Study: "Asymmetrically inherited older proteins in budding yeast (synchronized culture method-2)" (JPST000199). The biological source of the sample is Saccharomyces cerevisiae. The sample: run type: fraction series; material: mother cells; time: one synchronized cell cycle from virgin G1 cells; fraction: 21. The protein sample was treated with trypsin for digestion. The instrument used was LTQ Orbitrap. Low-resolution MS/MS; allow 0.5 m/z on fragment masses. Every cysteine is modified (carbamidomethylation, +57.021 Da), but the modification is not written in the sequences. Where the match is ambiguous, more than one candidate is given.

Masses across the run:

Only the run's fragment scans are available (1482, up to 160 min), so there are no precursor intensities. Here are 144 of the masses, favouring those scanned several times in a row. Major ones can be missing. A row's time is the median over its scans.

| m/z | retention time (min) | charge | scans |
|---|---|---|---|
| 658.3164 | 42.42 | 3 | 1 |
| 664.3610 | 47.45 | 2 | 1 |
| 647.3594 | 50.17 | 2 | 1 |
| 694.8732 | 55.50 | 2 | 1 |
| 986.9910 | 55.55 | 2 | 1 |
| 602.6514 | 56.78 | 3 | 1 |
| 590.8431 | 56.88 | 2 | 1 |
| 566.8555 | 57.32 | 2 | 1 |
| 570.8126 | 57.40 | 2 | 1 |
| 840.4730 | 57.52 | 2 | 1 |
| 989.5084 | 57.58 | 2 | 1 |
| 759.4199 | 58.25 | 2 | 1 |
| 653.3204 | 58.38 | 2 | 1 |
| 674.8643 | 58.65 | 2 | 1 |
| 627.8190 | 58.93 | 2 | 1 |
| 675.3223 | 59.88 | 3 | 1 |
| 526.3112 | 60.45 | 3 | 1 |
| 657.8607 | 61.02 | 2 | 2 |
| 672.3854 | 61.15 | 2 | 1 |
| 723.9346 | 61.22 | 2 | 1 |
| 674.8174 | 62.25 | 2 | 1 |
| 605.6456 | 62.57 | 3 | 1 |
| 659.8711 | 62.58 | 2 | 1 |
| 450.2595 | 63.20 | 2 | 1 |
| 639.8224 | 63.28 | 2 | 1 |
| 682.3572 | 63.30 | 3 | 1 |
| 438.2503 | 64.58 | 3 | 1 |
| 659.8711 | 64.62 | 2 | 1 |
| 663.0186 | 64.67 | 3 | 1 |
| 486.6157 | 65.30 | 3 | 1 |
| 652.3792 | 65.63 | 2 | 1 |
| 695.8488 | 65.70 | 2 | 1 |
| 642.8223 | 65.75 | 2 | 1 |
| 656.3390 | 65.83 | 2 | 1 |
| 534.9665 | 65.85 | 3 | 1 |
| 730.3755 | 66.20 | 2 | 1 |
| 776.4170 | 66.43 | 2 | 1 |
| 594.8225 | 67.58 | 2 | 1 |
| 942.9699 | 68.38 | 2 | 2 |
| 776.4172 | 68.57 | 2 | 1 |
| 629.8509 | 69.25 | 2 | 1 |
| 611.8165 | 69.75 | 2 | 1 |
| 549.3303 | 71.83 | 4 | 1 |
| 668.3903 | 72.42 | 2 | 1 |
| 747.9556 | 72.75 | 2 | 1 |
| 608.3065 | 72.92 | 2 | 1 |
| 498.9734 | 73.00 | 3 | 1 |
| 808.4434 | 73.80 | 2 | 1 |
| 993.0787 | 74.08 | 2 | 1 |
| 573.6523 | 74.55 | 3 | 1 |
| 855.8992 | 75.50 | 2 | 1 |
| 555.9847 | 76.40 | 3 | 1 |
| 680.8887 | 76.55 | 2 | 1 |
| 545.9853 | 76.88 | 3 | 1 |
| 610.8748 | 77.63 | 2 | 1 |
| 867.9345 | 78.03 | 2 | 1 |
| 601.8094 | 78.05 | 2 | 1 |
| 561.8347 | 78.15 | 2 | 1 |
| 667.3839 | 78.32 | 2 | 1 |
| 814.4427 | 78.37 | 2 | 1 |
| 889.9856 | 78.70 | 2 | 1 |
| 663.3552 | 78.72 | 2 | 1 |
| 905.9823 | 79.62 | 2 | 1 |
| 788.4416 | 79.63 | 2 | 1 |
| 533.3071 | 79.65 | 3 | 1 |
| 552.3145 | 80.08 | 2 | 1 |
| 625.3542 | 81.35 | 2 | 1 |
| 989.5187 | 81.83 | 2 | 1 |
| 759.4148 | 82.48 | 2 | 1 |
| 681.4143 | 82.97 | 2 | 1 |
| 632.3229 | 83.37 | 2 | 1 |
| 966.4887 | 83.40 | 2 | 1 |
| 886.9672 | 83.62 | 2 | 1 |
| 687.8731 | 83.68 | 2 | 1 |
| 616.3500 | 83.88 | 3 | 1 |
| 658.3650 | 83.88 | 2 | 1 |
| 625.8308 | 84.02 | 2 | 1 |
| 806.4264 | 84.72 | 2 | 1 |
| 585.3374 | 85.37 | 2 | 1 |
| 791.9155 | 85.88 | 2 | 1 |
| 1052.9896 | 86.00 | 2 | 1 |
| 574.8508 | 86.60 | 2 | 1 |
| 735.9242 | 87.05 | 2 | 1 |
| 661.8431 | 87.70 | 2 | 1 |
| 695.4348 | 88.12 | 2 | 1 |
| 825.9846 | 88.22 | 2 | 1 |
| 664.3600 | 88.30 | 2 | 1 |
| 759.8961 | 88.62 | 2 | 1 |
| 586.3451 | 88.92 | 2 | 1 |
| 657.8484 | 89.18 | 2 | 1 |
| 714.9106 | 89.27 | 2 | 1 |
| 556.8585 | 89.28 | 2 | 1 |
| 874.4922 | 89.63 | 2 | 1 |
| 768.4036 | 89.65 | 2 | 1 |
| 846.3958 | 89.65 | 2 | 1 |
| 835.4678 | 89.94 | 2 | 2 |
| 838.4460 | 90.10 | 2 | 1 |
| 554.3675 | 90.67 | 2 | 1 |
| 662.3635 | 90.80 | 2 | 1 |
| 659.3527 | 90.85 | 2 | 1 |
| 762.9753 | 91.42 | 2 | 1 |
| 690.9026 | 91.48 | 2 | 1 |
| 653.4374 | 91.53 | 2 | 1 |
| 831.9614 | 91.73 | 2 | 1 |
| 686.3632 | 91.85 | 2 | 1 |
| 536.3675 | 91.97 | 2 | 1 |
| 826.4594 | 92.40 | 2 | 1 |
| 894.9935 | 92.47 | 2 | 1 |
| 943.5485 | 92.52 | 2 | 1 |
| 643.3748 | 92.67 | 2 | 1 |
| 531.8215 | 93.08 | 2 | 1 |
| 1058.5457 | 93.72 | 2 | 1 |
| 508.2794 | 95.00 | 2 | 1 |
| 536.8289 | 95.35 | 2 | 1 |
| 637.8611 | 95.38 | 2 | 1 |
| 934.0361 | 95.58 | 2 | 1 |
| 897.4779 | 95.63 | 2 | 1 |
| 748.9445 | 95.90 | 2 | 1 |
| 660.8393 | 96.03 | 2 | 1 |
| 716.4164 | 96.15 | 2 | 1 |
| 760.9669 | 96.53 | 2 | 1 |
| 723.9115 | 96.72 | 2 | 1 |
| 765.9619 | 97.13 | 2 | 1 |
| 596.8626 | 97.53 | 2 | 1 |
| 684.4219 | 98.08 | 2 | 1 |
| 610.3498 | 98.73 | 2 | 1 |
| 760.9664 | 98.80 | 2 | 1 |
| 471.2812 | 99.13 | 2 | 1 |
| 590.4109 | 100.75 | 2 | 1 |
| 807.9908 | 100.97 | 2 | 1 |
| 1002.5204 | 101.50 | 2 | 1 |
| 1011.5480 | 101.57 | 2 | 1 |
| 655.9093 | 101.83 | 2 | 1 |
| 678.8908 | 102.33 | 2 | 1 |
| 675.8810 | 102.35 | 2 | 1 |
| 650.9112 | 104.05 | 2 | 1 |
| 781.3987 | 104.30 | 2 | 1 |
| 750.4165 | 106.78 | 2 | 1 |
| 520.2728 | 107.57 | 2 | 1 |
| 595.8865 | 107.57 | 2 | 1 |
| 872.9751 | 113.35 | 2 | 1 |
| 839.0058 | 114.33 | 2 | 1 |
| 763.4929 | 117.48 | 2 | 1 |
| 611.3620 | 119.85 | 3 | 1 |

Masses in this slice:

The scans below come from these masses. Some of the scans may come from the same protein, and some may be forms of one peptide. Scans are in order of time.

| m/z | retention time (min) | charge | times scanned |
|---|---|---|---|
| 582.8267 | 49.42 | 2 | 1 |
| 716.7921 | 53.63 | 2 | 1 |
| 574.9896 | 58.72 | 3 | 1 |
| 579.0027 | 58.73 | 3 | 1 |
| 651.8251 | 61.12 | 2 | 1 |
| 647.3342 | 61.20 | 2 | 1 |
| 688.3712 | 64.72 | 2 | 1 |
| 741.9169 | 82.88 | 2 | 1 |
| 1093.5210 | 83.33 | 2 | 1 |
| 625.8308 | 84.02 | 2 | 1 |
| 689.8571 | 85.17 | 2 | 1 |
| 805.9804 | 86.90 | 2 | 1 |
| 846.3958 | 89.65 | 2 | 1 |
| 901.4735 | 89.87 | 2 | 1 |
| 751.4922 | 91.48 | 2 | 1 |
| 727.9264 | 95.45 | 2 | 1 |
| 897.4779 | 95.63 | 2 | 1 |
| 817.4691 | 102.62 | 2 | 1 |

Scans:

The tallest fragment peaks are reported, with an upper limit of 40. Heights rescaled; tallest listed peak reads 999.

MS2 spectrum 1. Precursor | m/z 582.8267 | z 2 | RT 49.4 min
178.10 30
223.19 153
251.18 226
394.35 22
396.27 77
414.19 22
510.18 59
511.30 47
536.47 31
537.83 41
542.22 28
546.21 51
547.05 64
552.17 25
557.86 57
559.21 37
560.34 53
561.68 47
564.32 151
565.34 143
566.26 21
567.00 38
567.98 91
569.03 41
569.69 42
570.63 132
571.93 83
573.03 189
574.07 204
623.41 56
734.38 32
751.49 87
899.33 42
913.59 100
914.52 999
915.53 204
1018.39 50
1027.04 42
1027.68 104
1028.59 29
ID: not identified

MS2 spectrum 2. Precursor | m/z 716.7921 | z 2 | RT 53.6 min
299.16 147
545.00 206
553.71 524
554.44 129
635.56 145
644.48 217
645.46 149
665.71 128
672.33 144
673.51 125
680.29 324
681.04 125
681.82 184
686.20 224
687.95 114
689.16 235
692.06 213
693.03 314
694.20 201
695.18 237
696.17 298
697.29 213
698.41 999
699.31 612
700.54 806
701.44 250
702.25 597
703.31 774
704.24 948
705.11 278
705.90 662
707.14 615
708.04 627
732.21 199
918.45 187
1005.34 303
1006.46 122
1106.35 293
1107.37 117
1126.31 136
ID: YYTSWCQHCK
ID confidence: firm
Source protein: Protein disulfide isomerase MPD2 (MPD2, Q99316)
Fragment assignments: {"a2": 299.16, "y8(2+)": 553.71, "y9(2+)": 635.56, "parent-18(2+)": 708.04, "y5": 732.21, "y6": 918.45, "y7": 1005.34, "y7+i": 1006.46, "y8": 1106.35, "y8+i": 1107.37, "b8": 1126.31}

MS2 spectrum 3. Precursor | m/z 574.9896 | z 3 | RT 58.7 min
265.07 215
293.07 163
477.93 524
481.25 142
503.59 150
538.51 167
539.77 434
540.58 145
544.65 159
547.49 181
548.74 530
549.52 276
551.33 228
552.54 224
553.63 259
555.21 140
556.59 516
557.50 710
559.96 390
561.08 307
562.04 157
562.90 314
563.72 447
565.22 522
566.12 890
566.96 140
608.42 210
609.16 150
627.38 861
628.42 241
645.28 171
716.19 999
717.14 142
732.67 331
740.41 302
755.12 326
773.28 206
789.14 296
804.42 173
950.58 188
ID: YESQHKPLLGGGPVIK
ID confidence: firm
Source protein: Aspartyl aminopeptidase 4 (APE4, P38821)
Fragment assignments: {"a2": 265.07, "b2": 293.07, "y14(3+)": 477.93, "y11(2+)": 539.77, "b9(2+)": 548.74, "y12(2+)": 608.42, "y7": 627.38, "y7+i": 628.42, "b5": 645.28, "y14(2+)": 716.19, "b14(2+)": 732.67, "y8": 740.41, "b6": 773.28, "b15(2+)": 789.14, "y10": 950.58}

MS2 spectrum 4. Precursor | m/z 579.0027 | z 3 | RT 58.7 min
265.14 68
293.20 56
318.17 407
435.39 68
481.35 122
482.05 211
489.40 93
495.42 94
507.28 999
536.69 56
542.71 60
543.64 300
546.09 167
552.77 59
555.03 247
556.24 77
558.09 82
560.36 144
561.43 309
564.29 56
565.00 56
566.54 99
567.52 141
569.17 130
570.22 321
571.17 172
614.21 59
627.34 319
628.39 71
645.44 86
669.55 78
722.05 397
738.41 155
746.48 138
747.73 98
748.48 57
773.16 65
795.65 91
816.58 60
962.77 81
ID: not identified

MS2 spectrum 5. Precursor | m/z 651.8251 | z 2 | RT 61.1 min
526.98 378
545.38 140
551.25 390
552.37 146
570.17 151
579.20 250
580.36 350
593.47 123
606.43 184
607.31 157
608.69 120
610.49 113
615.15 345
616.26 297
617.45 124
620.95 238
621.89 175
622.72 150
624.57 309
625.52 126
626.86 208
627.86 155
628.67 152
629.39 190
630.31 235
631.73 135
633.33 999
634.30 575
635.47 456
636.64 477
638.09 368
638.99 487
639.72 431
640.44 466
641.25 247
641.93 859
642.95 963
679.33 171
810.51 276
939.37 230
ID: YSIEMKPYSGK
ID confidence: firm
Source protein: Proteasome component ECM29 (ECM29, P38737)
Fragment assignments: {"y9(2+)": 526.98, "y5": 551.25, "y5+i": 552.37, "parent-18(2+)": 642.95, "y6": 679.33, "y7": 810.51, "y8": 939.37}

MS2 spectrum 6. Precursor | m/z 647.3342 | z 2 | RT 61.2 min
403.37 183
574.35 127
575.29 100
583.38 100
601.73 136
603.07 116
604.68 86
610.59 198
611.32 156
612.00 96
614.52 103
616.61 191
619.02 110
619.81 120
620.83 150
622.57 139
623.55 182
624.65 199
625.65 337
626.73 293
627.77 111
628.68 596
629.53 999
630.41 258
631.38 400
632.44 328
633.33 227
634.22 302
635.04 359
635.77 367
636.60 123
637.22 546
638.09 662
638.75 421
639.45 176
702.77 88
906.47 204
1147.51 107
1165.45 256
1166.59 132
ID: KCNFQIDQIK
ID confidence: good
Source protein: Peroxisomal membrane protein PEX25 (PEX25, Q02969)
Fragment assignments: {"b3": 403.37, "b9(2+) or y9-18(2+)": 574.35, "y9(2+)": 583.38, "y5": 616.61, "parent-18(2+)": 638.09, "b7": 906.47, "y9": 1165.45, "y9+i": 1166.59}

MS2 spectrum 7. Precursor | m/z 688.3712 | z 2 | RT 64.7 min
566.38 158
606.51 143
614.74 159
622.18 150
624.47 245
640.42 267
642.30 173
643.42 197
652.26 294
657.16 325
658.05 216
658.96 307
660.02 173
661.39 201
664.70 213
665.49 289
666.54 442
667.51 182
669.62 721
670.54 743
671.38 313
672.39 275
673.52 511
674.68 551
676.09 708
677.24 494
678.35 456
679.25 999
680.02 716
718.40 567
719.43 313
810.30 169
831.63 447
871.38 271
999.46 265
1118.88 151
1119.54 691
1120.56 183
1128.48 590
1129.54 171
ID: RTISNWIQETK
ID confidence: fair
Source protein: Nuclear cap-binding protein complex subunit 1 (STO1, P34160), if the peptide is right
Fragment assignments: {"parent-18(2+)": 679.25, "b7": 871.38, "b8": 999.46, "b9": 1128.48, "b9+i": 1129.54}

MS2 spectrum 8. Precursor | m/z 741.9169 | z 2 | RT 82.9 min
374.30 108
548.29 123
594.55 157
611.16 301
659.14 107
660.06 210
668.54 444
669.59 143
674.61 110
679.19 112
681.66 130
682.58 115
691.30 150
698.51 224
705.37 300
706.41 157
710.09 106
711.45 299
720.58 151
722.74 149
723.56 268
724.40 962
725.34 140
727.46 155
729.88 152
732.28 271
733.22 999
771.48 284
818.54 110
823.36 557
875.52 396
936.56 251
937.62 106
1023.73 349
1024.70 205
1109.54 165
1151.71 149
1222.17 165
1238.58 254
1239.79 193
ID: FPSQSITQTLINK(+6.02)
ID confidence: firm
Source protein: Chromatin structure-remodeling complex protein RSC3 (RSC3, Q06639)
Fragment assignments: {"y5": 594.55, "y12(2+)": 668.54, "y6-17": 705.37, "y6-17+i": 706.41, "parent-18(2+)": 733.22, "y7": 823.36, "y8": 936.56, "y8+i": 937.62, "y9": 1023.73, "y9+i": 1024.70, "y10": 1151.71, "y11": 1238.58}

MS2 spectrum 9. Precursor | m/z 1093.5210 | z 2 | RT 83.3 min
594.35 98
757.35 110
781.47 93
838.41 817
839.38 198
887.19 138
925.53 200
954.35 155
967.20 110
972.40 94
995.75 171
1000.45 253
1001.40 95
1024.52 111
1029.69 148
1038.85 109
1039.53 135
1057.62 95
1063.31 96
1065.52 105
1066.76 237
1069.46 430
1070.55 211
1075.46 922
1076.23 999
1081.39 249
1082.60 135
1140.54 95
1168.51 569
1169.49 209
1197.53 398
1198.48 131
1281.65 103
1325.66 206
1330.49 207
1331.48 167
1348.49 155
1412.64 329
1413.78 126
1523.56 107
ID: SPFSNLQSGAGAGSSPFGTTTSK
ID confidence: good
Source protein: Nucleoporin NUP42 (NUP42, P49686)
Fragment assignments: {"y6": 594.35, "b7-17": 757.35, "y8": 838.41, "y8+i": 839.38, "y9": 925.53, "b10-17": 972.40, "y11": 1069.46, "y11+i": 1070.55, "y12": 1140.54, "y13": 1197.53, "y13+i": 1198.48, "y15": 1325.66, "b15-18": 1330.49, "b15-18+i": 1331.48, "b15": 1348.49, "y16": 1412.64, "y16+i": 1413.78}

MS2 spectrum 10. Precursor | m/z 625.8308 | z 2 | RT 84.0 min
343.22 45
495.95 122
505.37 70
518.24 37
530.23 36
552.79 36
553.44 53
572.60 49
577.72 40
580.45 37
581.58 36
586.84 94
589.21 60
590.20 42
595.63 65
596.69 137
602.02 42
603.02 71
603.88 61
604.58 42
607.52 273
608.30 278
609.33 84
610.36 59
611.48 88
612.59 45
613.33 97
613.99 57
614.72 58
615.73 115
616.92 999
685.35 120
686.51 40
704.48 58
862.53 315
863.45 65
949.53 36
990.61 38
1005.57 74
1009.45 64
ID: QIFGTWSGINK
ID confidence: firm
Source protein: Uncharacterized protein YGR127W (YGR127W, P53275)
Fragment assignments: {"y9(2+)": 505.37, "y5": 518.24, "b5-17": 530.23, "parent-18(2+)": 616.92, "y6": 704.48, "y8": 862.53, "y8+i": 863.45, "b9": 990.61, "y9": 1009.45}

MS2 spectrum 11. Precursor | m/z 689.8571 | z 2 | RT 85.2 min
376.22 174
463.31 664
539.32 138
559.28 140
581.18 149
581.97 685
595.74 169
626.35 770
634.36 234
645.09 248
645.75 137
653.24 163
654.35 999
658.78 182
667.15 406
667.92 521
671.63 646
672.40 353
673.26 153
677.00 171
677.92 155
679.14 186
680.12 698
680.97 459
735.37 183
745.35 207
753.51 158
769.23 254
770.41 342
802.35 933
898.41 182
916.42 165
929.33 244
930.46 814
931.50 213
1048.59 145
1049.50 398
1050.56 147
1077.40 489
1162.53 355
ID: TSIFQGLYSSNR(+6.02)
ID confidence: good
Source protein: Growth regulation protein (WHI2, P12611)
Fragment assignments: {"y9(2+)": 539.32, "b5-18": 559.28, "y10(2+)": 595.74, "b6": 634.36, "y6": 745.35, "y7": 802.35, "y8": 930.46, "y8+i": 931.50, "y9": 1077.40}

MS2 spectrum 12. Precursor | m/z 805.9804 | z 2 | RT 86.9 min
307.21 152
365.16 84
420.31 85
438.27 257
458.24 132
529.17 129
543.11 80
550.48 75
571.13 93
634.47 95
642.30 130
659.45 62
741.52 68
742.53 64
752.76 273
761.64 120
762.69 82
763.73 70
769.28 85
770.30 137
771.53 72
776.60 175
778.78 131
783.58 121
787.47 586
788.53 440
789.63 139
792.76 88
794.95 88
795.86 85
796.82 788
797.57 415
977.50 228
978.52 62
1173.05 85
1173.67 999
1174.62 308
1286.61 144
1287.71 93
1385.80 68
ID: KPVIPVPAGYEILSK
ID confidence: good
Source protein: Transcription factor tau 55 kDa subunit (TFC7, Q12415)
Fragment assignments: {"b3-18": 307.21, "b4-18": 420.31, "b4": 438.27, "b6": 634.47, "parent-18(2+)": 796.82, "y9": 977.50, "y9+i": 978.52, "y11": 1173.67, "y11+i": 1174.62, "y12": 1286.61, "y12+i": 1287.71, "y13": 1385.80}

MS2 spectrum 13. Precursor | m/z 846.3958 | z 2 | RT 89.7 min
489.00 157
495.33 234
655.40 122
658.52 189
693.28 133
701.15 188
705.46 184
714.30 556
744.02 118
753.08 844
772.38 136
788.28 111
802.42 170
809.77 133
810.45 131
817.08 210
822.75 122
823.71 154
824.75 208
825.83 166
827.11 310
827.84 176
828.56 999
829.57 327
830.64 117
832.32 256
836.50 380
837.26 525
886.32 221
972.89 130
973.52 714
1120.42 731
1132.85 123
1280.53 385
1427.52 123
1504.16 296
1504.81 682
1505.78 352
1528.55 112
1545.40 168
ID: YTFCFSNNYGTALK(+6.02)
ID confidence: firm
Source protein: Protein ERP2 (ERP2, P39704)
Fragment assignments: {"y5": 495.33, "y6": 658.52, "b5-18": 701.15, "y12-18(2+)": 705.46, "y12(2+)": 714.30, "y7": 772.38, "b6-18": 788.28, "parent-18(2+)": 837.26, "y8": 886.32, "y9": 973.52, "y10": 1120.42, "y11": 1280.53, "y12": 1427.52, "y13": 1528.55}

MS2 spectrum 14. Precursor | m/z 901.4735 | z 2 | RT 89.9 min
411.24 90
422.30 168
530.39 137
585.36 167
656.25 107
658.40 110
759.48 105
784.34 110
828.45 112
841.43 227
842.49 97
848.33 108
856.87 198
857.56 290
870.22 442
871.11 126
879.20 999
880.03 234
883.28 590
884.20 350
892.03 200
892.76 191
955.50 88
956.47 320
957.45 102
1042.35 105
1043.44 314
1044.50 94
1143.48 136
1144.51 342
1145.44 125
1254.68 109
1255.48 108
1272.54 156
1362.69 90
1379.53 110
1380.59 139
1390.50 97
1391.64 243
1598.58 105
ID: unidentified

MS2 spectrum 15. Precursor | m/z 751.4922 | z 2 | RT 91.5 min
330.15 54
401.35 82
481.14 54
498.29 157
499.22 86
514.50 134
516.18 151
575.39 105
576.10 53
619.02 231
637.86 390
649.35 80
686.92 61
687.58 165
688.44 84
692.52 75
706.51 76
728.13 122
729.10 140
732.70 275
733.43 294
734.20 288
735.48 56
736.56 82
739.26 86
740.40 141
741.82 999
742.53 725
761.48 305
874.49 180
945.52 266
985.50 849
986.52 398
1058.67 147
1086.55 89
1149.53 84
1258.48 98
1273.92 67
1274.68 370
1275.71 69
ID: K(+6.02)VPLIAIPTELAPK(+6.02)
ID confidence: speculative
Source protein: Protein SSD1 (SSD1, P24276), if the peptide is right
Fragment assignments: {"parent-18(2+)": 742.53, "y7": 761.48, "y8": 874.49, "y9": 945.52, "y10": 1058.67}

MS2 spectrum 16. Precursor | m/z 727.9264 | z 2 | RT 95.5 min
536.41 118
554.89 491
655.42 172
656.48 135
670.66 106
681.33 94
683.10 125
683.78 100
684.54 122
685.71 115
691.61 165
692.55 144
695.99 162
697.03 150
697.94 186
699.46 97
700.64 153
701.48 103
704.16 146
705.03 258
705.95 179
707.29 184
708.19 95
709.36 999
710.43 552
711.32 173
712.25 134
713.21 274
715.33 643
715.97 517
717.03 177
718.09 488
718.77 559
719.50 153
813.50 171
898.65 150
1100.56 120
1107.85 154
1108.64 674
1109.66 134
ID: HQIYLDQLILAK
ID confidence: tentative
Source protein: Guanine nucleotide exchange factor subunit RIC1 (RIC1, P40395), if the peptide is right
Fragment assignments: {"b5": 655.42, "parent-18(2+)": 718.77}

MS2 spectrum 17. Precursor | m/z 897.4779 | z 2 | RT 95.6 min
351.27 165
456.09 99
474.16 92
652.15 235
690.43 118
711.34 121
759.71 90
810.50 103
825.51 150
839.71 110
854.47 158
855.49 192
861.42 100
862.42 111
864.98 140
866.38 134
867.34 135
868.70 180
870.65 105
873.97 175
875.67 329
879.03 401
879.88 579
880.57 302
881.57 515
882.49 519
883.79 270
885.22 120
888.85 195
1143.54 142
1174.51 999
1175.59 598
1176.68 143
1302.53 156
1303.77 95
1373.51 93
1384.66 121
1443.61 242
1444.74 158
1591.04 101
ID: SSTSEKPCNILLIFGK
ID confidence: good
Source protein: Putative methyltransferase YGR283C (YGR283C, P53336)
Fragment assignments: {"y3": 351.27, "b5-18": 474.16, "y11(2+)": 652.15, "y6": 690.43, "y13(2+)": 759.71, "y14(2+)": 810.50, "y10": 1174.51, "y10+i": 1175.59, "y11": 1302.53, "b13": 1443.61, "b13+i": 1444.74}

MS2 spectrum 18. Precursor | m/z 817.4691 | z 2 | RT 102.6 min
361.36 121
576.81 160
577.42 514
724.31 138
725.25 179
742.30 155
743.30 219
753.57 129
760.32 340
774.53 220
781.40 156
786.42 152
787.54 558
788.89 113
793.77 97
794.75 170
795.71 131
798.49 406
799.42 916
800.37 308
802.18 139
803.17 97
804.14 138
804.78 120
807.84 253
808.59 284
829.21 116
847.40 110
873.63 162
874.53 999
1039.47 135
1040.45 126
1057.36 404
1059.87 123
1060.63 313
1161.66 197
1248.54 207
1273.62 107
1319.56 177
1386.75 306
ID: SNIASTWSPIPLITK(+6.02)
ID confidence: firm
Source protein: Cell division control protein 25 (CDC25, P04821)
Fragment assignments: {"y5": 577.42, "b7-18": 742.30, "b7-17": 743.30, "b7": 760.32, "y7": 787.54, "parent-18(2+)": 808.59, "b8": 847.40, "y8": 874.53, "b10-18": 1039.47, "b10": 1057.36, "y9": 1060.63, "y10": 1161.66}

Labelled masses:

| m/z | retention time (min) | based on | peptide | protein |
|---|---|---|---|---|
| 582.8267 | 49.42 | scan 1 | unassigned | - |
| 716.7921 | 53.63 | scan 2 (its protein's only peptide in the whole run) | YYTSWCQHCK | MPD2 (rests on one peptide) |
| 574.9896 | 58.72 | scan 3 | YESQHKPLLGGGPVIK | APE4 |
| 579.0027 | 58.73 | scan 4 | unassigned | - |
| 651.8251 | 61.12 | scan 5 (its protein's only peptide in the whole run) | YSIEMKPYSGK | ECM29 (rests on one peptide) |
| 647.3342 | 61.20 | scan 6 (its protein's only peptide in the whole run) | KCNFQIDQIK | PEX25 (rests on one peptide) |
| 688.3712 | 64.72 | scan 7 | RTISNWIQETK (uncertain) | STO1, if the peptide is right |
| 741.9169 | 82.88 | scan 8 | FPSQSITQTLINK(+6.02) | RSC3 |
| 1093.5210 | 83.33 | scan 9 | SPFSNLQSGAGAGSSPFGTTTSK | NUP42 |
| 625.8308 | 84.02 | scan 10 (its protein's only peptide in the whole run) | QIFGTWSGINK | YGR127W (rests on one peptide) |
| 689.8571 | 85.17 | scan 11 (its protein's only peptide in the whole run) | TSIFQGLYSSNR(+6.02) | WHI2 (rests on one peptide) |
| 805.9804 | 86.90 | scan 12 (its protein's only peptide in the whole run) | KPVIPVPAGYEILSK | TFC7 (rests on one peptide) |
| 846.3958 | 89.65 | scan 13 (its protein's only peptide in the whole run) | YTFCFSNNYGTALK(+6.02) | ERP2 (rests on one peptide) |
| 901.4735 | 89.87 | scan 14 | unassigned | - |
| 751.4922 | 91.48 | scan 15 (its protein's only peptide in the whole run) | K(+6.02)VPLIAIPTELAPK(+6.02) (only a guess) | SSD1, if the peptide is right (rests on one peptide) |
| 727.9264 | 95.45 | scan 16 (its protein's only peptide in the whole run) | HQIYLDQLILAK (only a guess) | RIC1, if the peptide is right (rests on one peptide) |
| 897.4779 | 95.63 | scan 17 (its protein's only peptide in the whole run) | SSTSEKPCNILLIFGK | YGR283C (rests on one peptide) |
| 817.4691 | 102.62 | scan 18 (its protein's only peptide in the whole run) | SNIASTWSPIPLITK(+6.02) | CDC25 (rests on one peptide) |